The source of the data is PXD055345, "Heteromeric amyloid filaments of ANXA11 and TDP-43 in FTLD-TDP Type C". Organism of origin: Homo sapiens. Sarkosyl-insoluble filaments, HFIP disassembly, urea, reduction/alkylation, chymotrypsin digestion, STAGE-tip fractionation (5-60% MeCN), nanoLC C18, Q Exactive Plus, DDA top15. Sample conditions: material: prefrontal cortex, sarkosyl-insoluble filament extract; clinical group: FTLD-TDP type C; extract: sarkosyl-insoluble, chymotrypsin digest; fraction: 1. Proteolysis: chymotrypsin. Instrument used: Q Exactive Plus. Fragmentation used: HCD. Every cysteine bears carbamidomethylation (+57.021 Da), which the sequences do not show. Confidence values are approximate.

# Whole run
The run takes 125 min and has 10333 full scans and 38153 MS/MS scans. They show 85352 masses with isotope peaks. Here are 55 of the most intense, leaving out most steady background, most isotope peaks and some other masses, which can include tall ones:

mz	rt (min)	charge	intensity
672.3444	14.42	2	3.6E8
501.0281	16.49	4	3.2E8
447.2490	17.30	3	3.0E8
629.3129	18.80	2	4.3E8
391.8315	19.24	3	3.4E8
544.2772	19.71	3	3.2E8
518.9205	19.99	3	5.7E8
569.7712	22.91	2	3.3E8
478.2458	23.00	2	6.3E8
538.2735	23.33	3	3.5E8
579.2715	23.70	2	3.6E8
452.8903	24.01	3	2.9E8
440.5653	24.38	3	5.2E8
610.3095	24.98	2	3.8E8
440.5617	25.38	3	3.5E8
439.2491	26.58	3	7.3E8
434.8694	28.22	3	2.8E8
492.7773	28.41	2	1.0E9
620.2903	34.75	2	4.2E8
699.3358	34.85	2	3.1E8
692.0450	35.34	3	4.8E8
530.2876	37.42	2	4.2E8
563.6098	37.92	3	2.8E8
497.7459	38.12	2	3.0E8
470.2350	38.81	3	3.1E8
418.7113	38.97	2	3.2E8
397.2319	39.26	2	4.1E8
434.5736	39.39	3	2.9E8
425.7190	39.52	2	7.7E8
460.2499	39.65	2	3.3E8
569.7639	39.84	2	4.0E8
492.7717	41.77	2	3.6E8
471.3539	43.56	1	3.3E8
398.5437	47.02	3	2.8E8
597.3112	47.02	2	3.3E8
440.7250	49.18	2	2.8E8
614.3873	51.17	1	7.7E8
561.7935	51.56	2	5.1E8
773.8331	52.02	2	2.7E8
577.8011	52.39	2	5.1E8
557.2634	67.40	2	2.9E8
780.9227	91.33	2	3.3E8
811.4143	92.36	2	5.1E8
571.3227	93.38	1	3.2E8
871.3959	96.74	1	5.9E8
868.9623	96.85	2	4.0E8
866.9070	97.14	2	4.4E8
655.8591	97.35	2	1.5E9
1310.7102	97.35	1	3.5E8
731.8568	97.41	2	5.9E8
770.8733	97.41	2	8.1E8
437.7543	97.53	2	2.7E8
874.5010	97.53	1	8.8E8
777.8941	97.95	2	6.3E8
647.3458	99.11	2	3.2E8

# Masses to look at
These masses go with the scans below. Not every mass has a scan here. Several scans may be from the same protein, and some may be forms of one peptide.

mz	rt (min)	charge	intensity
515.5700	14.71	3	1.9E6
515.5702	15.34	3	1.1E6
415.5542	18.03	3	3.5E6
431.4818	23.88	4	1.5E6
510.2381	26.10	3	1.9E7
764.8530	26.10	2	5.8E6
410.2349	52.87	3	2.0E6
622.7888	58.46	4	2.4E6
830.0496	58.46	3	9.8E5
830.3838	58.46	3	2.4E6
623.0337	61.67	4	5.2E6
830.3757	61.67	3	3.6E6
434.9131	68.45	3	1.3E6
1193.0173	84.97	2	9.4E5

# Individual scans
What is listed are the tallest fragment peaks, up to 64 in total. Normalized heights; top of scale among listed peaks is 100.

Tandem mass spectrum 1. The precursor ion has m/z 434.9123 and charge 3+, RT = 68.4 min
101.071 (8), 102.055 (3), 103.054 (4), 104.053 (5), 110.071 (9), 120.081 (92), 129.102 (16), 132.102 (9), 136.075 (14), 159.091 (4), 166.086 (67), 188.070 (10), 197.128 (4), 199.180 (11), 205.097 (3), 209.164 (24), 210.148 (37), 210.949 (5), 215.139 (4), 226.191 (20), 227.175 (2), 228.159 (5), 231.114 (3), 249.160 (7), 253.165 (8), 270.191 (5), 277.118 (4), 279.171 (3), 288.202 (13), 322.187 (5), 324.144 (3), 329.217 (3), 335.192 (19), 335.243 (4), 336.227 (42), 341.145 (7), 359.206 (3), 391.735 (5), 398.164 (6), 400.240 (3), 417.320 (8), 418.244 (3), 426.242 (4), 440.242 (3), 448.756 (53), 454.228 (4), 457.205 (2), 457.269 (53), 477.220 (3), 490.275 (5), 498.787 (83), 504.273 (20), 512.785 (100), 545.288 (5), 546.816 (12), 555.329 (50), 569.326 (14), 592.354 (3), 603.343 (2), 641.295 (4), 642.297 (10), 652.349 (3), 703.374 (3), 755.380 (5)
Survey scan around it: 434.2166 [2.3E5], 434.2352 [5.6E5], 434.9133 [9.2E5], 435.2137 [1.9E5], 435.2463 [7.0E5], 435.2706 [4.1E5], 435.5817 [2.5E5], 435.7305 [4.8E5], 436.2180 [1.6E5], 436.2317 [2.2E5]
Proposed peptide: RIQRDLNQLF
Assignment confidence: 99%
Peaks accounted for: 101.071 [immonium Q]; 120.081 [immonium F]; 166.086 [y1]; 253.165 [b2-NH3]; 270.191 [b2]; 279.171 [y2]; 335.192 [b5 2+]; 391.735 [b6 2+]; 440.242 [b7-NH3 2+]; 448.756 [b7 2+]; 504.273 [b8-NH3 2+]; 512.785 [b8 2+]; 569.326 [b9 2+]; 652.349 [b5-NH3]

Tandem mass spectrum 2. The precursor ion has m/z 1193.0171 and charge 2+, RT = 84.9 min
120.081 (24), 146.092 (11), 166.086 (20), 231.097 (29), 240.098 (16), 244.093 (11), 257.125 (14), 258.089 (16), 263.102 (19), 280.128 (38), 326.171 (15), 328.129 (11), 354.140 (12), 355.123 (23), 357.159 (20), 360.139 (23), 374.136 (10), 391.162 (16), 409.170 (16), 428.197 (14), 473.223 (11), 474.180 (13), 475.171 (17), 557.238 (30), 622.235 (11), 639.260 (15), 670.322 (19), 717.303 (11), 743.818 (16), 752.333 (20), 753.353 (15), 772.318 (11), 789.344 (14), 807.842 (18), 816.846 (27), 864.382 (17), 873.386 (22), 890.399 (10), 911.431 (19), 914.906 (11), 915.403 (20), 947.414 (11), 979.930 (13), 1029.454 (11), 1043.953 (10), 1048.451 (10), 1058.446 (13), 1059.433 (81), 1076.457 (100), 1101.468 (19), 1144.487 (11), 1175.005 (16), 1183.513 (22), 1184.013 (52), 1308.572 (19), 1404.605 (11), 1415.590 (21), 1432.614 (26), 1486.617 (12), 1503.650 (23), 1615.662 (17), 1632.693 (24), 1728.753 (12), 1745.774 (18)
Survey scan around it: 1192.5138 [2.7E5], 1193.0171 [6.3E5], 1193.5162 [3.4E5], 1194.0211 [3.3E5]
Proposed peptide: QQDSSSRTGEPCVAELTEENF with an M+1 precursor
Assignment confidence: 99%
Peaks accounted for: 120.081 [immonium F]; 166.086 [y1]; 231.097 [internal TE]; 240.098 [b2-NH3]; 244.093 [internal QD]; 257.125 [b2]; 258.089 [internal PC]; 263.102 [y2-NH3]; 280.128 [y2]; 354.140 [b3-H2O]; 355.123 [b3-NH3]; 357.159 [internal PCV]; 360.139 [internal TEE]; 391.162 [y3-H2O]; 409.170 [y3]; 428.197 [internal PCVA]; 473.223 [internal ELTE]; 474.180 [internal TEEN]; 557.238 [internal PCVAE]; 622.235 [y5-NH3]; 639.260 [y5]; 670.322 [internal PCVAEL]; 743.818 [b14-NH3 2+]; 752.333 [y6]; 772.318 [b7-NH3]; 789.344 [b7]; 807.842 [b15-H2O 2+]; 816.846 [b15 2+]; 864.382 [b16-H2O 2+]; 873.386 [b16 2+]; 890.399 [b8]; 914.906 [b17-H2O 2+]; 915.403 [b17-NH3 2+]; 947.414 [b9]; 979.930 [b18-NH3 2+]; 1043.953 [b19-H2O 2+]; 1058.446 [b10-H2O]; 1059.433 [b10-NH3]; 1076.457 [b10]; 1101.468 [b20-NH3 2+]; 1183.513 [prec-H2O 2+]; 1184.013 [prec-NH3 2+]; 1308.572 [y11]; 1404.605 [a13]; 1415.590 [b13-NH3]; 1432.614 [b13]; 1486.617 [b14-NH3]; 1503.650 [b14]; 1615.662 [b15-NH3]; 1632.693 [b15]; 1728.753 [b16-NH3]; 1745.774 [b16]

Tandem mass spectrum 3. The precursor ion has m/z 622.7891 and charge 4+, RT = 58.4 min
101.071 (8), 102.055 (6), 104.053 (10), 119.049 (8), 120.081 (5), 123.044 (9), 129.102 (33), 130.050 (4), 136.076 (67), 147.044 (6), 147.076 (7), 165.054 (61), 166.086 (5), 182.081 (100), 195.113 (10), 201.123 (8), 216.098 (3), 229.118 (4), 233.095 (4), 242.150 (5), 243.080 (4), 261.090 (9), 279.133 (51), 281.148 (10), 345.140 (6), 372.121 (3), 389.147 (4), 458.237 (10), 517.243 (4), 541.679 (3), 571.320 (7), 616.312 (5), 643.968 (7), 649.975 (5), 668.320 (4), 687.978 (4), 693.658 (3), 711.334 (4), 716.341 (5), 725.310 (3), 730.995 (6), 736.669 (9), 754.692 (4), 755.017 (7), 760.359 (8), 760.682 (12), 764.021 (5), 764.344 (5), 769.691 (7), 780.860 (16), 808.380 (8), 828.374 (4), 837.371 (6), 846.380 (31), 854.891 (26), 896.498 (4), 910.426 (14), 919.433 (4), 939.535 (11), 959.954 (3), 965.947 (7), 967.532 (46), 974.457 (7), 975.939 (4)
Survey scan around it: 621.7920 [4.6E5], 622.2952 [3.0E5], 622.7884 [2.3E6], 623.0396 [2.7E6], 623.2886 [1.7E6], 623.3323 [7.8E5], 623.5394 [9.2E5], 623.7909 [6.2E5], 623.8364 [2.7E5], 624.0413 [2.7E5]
Proposed peptide: KSNGALSTEEREEEMKQMEVY
Assignment confidence: 99%
Peaks accounted for: 101.071 [immonium Q]; 102.055 [immonium E]; 104.053 [immonium M]; 136.076 [immonium Y]; 182.081 [y1]; 201.123 [internal LS]; 229.118 [internal EV]; 233.095 [internal EM-CO]; 242.150 [internal GAL]; 243.080 [internal EM-H2O]; 261.090 [internal EM]; 281.148 [y2]; 389.147 [internal QME]; 458.237 [b5]; 517.243 [internal EMKQ]; 571.320 [b6]; 649.975 [b17 3+]; 693.658 [b18 3+]; 716.341 [b13 2+]; 736.669 [b19 3+]; 769.691 [b20 3+]; 780.860 [b14 2+]; 837.371 [b15-H2O 2+]; 846.380 [b15 2+]; 910.426 [b16 2+]; 965.947 [b17-NH3 2+]; 974.457 [b17 2+]

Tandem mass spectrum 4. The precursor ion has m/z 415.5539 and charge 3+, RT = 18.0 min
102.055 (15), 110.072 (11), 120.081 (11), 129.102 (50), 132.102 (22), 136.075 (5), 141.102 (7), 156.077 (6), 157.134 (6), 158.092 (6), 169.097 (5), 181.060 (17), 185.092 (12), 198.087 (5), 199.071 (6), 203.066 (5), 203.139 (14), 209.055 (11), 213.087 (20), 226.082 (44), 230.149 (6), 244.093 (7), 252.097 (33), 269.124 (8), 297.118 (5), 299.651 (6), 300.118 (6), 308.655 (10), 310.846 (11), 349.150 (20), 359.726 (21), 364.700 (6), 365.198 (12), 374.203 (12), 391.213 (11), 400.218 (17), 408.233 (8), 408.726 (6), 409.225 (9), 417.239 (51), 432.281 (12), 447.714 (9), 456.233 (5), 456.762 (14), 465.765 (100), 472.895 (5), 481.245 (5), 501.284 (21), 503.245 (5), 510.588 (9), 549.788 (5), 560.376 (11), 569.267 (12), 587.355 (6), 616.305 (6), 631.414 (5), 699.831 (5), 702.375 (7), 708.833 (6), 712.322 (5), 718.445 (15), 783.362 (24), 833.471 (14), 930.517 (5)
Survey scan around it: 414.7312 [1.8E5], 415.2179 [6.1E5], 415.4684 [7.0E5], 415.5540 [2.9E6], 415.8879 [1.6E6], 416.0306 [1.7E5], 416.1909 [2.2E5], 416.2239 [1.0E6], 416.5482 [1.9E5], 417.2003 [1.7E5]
Proposed peptide: ENAPDSAKTKAL
Assignment confidence: 99%
Peaks accounted for: 102.055 [a1]; 132.102 [y1]; 141.102 [internal AP-CO]; 169.097 [internal AP]; 185.092 [internal PD-CO]; 203.066 [internal DS]; 203.139 [y2]; 213.087 [internal PD]; 226.082 [b2-H2O]; 230.149 [internal KT]; 244.093 [b2]; 297.118 [b3-H2O]; 300.118 [internal PDS]; 310.846 [y9 3+]; 359.726 [y7 2+]; 408.233 [y8-H2O 2+]; 408.726 [y8-NH3 2+]; 417.239 [y8 2+]; 432.281 [y4]; 456.762 [y9-H2O 2+]; 465.765 [y9 2+]; 501.284 [y10 2+]; 549.788 [y11-NH3 2+]; 560.376 [y5]; 631.414 [y6]; 718.445 [y7]; 833.471 [y8]; 930.517 [y9]

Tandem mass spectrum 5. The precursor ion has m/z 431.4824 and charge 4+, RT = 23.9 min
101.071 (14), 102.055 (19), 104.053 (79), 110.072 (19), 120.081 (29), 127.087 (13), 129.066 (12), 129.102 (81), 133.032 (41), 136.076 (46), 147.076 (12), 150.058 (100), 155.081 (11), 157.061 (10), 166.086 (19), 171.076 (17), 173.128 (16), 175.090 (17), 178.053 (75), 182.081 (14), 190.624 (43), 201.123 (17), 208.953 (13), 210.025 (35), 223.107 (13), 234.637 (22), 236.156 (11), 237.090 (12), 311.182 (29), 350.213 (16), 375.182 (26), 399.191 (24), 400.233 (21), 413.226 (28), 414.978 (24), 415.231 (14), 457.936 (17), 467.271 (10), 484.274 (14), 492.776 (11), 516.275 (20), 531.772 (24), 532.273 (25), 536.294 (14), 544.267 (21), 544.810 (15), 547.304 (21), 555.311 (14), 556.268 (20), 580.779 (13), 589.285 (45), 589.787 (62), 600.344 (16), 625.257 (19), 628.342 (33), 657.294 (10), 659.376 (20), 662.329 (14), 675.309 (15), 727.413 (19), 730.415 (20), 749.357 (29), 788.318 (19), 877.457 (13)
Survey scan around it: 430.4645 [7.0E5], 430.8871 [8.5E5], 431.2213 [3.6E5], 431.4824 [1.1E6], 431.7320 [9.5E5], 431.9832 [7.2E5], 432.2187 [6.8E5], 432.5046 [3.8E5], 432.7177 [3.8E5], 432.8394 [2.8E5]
Proposed peptide: RKDVEVKESKLSSSM
Assignment confidence: 99%
Peaks accounted for: 102.055 [immonium E]; 104.053 [immonium M]; 150.058 [y1]; 237.090 [y2]; 400.233 [b3]; 467.271 [b12 3+]; 492.776 [b8 2+]; 536.294 [b9 2+]; 600.344 [b10 2+]; 628.342 [b5]; 727.413 [b6]

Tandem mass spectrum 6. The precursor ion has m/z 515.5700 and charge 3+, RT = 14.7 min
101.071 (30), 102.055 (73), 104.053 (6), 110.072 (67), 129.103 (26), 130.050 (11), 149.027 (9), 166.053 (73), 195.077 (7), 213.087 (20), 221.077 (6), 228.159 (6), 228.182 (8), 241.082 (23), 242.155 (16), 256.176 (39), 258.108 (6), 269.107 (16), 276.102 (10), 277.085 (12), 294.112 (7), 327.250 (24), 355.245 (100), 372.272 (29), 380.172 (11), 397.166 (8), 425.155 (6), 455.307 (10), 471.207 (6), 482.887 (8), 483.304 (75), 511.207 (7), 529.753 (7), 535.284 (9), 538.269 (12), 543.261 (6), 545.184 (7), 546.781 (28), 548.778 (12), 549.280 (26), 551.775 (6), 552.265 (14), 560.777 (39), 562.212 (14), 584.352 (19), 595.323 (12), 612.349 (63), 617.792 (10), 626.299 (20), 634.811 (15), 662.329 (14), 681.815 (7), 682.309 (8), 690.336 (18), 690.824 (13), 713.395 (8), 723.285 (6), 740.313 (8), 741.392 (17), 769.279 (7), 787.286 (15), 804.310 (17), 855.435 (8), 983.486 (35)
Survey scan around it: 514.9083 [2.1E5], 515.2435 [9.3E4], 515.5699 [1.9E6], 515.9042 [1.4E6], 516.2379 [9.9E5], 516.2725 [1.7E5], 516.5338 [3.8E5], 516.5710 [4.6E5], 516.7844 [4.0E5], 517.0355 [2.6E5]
Proposed peptide: RVVQEENQHMQM[Oxidation]
Assignment confidence: 99%
Peaks accounted for: 101.071 [immonium Q]; 102.055 [immonium E]; 104.053 [immonium M]; 110.072 [immonium H]; 166.053 [y1]; 228.182 [a2]; 242.155 [b4 2+]; 256.176 [b2]; 258.108 [internal QE]; 269.107 [internal HM]; 276.102 [y2-H2O]; 277.085 [y2-NH3]; 294.112 [y2]; 327.250 [a3]; 355.245 [b3]; 397.166 [internal QHM]; 425.155 [y3]; 455.307 [a4]; 483.304 [b4]; 511.207 [internal NQHM]; 545.184 [y4-NH3]; 551.775 [b9-H2O 2+]; 552.265 [b9-NH3 2+]; 560.777 [b9 2+]; 562.212 [y4]; 584.352 [a5]; 595.323 [b5-NH3]; 612.349 [b5]; 617.792 [b10-NH3 2+]; 626.299 [b10 2+]; 681.815 [b11-NH3 2+]; 690.336 [b11 2+]; 713.395 [a6]; 740.313 [y6-CH4SO]; 741.392 [b6]; 787.286 [y6-NH3]; 804.310 [y6]; 855.435 [b7]; 983.486 [b8]

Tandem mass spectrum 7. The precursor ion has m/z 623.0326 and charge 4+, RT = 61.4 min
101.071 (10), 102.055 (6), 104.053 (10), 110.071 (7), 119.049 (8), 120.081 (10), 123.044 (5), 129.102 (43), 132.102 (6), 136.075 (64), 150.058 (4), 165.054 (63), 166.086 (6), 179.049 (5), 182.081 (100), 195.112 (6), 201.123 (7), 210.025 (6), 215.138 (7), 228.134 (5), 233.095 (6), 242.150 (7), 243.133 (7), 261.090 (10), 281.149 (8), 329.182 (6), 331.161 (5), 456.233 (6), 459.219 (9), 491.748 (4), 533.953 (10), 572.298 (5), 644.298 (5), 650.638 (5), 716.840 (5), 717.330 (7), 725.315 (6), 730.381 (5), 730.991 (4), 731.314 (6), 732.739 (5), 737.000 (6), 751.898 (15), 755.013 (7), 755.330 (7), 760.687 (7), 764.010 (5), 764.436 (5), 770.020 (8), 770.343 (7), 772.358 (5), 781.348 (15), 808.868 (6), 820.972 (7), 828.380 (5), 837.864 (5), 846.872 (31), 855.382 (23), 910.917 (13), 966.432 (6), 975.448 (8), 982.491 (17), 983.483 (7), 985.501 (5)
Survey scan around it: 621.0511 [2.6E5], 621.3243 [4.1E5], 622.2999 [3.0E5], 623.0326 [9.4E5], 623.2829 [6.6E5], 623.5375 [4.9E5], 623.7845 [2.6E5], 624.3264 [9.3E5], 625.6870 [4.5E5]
Relative to scan 3, this peptide measures about 0.97 Da heavier. Recurring here: that scan's y1 and y2. Moved by the same mass, divided by the ion's charge: scan 3's b5 to 459.219, b6 to 572.298, b14 2+ to 781.348, b15 2+ to 846.872, b16 2+ to 910.917.
Proposed peptide: KSN[Deamidated]GALSTEEREEEMKQMEVY
Assignment confidence: 85%
Alternative assignments: other, probability 15%
Peaks accounted for: 101.071 [immonium Q]; 102.055 [immonium E]; 104.053 [immonium M]; 136.075 [immonium Y]; 166.086 [b3 2+]; 182.081 [y1]; 201.123 [internal LS]; 233.095 [internal EM-CO]; 242.150 [internal GAL]; 261.090 [internal EM]; 281.149 [y2]; 329.182 [internal GALS]; 331.161 [b3]; 459.219 [b5]; 572.298 [b6]; 737.000 [b19 3+]; 770.020 [b20 3+]; 781.348 [b14 2+]; 837.864 [b15-H2O 2+]; 846.872 [b15 2+]; 910.917 [b16 2+]; 966.432 [b17-NH3 2+]

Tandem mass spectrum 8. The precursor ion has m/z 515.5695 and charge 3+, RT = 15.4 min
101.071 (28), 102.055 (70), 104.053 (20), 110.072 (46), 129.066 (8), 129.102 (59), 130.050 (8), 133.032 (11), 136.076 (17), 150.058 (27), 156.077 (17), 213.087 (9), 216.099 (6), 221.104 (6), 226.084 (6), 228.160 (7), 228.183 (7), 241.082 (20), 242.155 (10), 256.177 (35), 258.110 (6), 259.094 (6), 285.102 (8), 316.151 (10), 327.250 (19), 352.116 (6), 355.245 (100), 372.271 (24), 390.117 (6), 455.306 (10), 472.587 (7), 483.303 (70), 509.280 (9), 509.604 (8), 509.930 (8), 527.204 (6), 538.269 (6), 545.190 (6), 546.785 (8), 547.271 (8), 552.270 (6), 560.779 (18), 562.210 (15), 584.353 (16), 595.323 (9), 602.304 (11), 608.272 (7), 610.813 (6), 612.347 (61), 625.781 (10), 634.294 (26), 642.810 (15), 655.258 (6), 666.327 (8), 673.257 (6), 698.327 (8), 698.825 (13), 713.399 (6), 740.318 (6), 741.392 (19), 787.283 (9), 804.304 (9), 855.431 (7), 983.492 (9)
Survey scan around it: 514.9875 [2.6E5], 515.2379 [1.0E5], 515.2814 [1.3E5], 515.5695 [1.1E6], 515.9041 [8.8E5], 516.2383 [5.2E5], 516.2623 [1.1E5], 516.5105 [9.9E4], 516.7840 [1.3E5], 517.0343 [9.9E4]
The same precursor as scan 6. A modification may sit on another residue here, which would move the fragments between the two sites. Recurring here: scan 6's b4 2+, b5, b6, b7, b8, b9 2+, y4 and y6.
Proposed peptide: RVVQEENQHM[Oxidation]QM
Assignment confidence: 99%
Peaks accounted for: 101.071 [immonium Q]; 102.055 [immonium E]; 104.053 [immonium M]; 110.072 [immonium H]; 150.058 [y1]; 228.183 [a2]; 241.082 [internal EE-H2O]; 242.155 [b4 2+]; 256.177 [b2]; 258.110 [internal QE]; 259.094 [internal EE]; 285.102 [internal HM[Oxidation]]; 327.250 [a3]; 355.245 [b3]; 455.306 [a4]; 483.303 [b4]; 527.204 [internal NQHM[Oxidation]]; 545.190 [y4-NH3]; 552.270 [b9-NH3 2+]; 560.779 [b9 2+]; 562.210 [y4]; 584.353 [a5]; 595.323 [b5-NH3]; 612.347 [b5]; 625.781 [b10-NH3 2+]; 634.294 [b10 2+]; 698.327 [b11 2+]; 698.825 [b11 2+ isotope]; 713.399 [a6]; 740.318 [y6-CH4SO]; 741.392 [b6]; 787.283 [y6-NH3]; 804.304 [y6]; 855.431 [b7]; 983.492 [b8]

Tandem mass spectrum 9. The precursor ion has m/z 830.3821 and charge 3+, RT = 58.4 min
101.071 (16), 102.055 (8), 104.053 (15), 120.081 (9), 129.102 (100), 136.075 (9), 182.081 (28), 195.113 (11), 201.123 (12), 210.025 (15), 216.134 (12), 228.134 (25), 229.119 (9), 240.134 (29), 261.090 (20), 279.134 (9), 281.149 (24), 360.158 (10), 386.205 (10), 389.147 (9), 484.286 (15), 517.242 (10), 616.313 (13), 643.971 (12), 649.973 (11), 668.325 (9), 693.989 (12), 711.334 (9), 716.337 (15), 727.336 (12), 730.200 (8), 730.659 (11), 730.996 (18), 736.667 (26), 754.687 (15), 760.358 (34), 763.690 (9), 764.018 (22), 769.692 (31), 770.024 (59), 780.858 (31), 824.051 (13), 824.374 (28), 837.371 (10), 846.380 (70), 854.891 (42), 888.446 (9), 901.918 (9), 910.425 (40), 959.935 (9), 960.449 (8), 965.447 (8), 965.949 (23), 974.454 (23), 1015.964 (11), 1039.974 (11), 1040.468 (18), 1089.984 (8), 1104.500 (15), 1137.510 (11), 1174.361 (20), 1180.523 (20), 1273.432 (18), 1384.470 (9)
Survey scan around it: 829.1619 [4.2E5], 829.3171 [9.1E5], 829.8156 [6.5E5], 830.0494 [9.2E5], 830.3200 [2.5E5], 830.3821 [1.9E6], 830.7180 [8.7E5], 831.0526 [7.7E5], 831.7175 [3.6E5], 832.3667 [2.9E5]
Proposed peptide: KSNGALSTEEREEEMKQMEVY with an M+1 precursor
Assignment confidence: 99%
Peaks accounted for: 101.071 [immonium Q]; 102.055 [immonium E]; 104.053 [immonium M]; 136.075 [immonium Y]; 182.081 [y1]; 216.134 [b2]; 281.149 [y2]; 360.158 [internal MEV]; 389.147 [internal QME]; 517.242 [internal EMKQ]; 716.337 [b13 2+]; 727.336 [y11-H2O 2+]; 780.858 [b14 2+]; 824.051 [prec-H2O 3+]; 824.374 [prec-NH3 3+]; 837.371 [b15-H2O 2+]; 846.380 [b15 2+]; 888.446 [b9]; 901.918 [b16-NH3 2+]; 910.425 [b16 2+]; 965.447 [b17-H2O 2+]; 965.949 [b17-NH3 2+]; 974.454 [b17 2+]; 1015.964 [y16 2+]; 1039.974 [b18 2+]; 1040.468 [b18 2+ isotope]; 1104.500 [b19 2+]; 1180.523 [y20 2+]

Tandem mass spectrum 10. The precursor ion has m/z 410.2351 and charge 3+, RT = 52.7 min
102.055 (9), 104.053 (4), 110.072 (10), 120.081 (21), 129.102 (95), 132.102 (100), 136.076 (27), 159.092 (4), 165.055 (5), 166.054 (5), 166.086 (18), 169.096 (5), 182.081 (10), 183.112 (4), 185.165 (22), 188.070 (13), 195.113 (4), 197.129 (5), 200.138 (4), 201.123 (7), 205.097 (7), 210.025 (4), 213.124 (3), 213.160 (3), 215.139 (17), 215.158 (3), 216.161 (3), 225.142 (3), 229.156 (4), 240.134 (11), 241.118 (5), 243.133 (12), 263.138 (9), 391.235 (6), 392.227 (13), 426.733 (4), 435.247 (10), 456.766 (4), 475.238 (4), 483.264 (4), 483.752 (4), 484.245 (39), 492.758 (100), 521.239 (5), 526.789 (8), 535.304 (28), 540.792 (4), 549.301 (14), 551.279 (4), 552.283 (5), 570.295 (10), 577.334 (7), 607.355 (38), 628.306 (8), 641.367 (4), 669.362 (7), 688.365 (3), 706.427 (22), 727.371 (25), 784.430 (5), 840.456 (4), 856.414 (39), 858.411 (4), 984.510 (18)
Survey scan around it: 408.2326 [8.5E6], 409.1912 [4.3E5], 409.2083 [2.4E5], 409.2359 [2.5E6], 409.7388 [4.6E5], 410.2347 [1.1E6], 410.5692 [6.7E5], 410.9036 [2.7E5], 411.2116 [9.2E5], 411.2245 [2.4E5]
Proposed peptide: KEVLRENDLL
Assignment confidence: 90%
Peaks accounted for: 102.055 [immonium E]; 132.102 [y1]; 240.134 [b2-H2O]; 241.118 [b2-NH3]; 426.733 [b7-NH3 2+]; 435.247 [b7 2+]; 483.752 [b8-H2O 2+]; 484.245 [b8-NH3 2+]; 492.758 [b8 2+]; 540.792 [b9-NH3 2+]; 549.301 [b9 2+]; 984.510 [b8]

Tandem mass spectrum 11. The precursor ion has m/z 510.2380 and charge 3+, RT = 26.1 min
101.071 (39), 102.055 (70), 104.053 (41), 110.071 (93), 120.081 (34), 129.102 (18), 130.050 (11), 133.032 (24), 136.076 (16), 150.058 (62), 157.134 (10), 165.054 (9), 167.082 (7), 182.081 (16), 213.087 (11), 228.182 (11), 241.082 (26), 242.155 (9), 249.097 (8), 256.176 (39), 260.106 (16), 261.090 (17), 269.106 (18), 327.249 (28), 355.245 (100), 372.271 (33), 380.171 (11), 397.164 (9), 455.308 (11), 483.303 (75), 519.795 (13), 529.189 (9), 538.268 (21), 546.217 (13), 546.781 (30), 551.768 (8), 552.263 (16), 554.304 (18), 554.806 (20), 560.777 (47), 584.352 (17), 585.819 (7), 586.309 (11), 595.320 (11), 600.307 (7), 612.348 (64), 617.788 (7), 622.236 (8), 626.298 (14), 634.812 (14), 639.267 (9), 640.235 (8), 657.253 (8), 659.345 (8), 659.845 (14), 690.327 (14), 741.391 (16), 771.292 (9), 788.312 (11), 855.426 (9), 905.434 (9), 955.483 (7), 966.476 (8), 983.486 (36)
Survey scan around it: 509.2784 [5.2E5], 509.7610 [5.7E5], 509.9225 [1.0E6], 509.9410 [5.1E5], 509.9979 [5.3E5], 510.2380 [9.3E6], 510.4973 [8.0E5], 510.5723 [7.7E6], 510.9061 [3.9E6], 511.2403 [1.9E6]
Relative to scan 8, the neutral mass is about 15.99 Da lighter. The peaks in common include scan 8's b4, b4 2+, b5, b6, b7, b8, b9 2+ and y1. Moved by the same mass, divided by the ion's charge: scan 8's b10 2+ to 626.298, b11 2+ to 690.327, y4 to 546.217, y6 to 788.312.
Proposed peptide: RVVQEENQHMQM
Assignment confidence: 99%
Peaks accounted for: 101.071 [immonium Q]; 102.055 [immonium E]; 104.053 [immonium M]; 110.071 [immonium H]; 120.081 [b2-NH3 2+]; 150.058 [y1]; 228.182 [a2]; 242.155 [b4 2+]; 256.176 [b2]; 260.106 [y2-H2O]; 261.090 [y2-NH3]; 269.106 [internal HM]; 327.249 [a3]; 355.245 [b3]; 397.164 [internal QHM]; 455.308 [a4]; 483.303 [b4]; 529.189 [y4-NH3]; 546.217 [y4]; 551.768 [b9-H2O 2+]; 552.263 [b9-NH3 2+]; 560.777 [b9 2+]; 584.352 [a5]; 595.320 [b5-NH3]; 612.348 [b5]; 617.788 [b10-NH3 2+]; 626.298 [b10 2+]; 657.253 [y5-NH3]; 690.327 [b11 2+]; 741.391 [b6]; 771.292 [y6-NH3]; 788.312 [y6]; 855.426 [b7]; 983.486 [b8]

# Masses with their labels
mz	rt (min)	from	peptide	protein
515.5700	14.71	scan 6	RVVQEENQHMQM[Oxidation]	ERC1
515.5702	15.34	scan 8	RVVQEENQHM[Oxidation]QM	ERC1
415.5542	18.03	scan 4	ENAPDSAKTKAL	ERC1
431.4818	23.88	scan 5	RKDVEVKESKLSSSM	ERC1
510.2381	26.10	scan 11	RVVQEENQHMQM	ERC1
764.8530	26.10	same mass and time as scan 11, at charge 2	RVVQEENQHMQM	ERC1
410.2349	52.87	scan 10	KEVLRENDLL	ERC1
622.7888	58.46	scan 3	KSNGALSTEEREEEMKQMEVY	ERC1
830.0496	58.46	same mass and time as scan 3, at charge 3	KSNGALSTEEREEEMKQMEVY	ERC1
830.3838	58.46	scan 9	KSNGALSTEEREEEMKQMEVY with an M+1 precursor	ERC1
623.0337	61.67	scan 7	KSN[Deamidated]GALSTEEREEEMKQMEVY	ERC1
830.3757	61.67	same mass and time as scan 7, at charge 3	KSN[Deamidated]GALSTEEREEEMKQMEVY	ERC1
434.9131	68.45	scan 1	RIQRDLNQLF	ERC1
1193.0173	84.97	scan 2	QQDSSSRTGEPCVAELTEENF with an M+1 precursor	ERC1

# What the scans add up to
- Scans 1, 2, 3, 4, 5, 6, 7, 8, 9, 10 and 11: 7 peptides of ELKS/Rab6-interacting/CAST family member 1 (ERC1, Q8IUD2). These scans cover residues 159-183, 216-227, 237-267, 369-380 and 409-429 of its 1116 residues.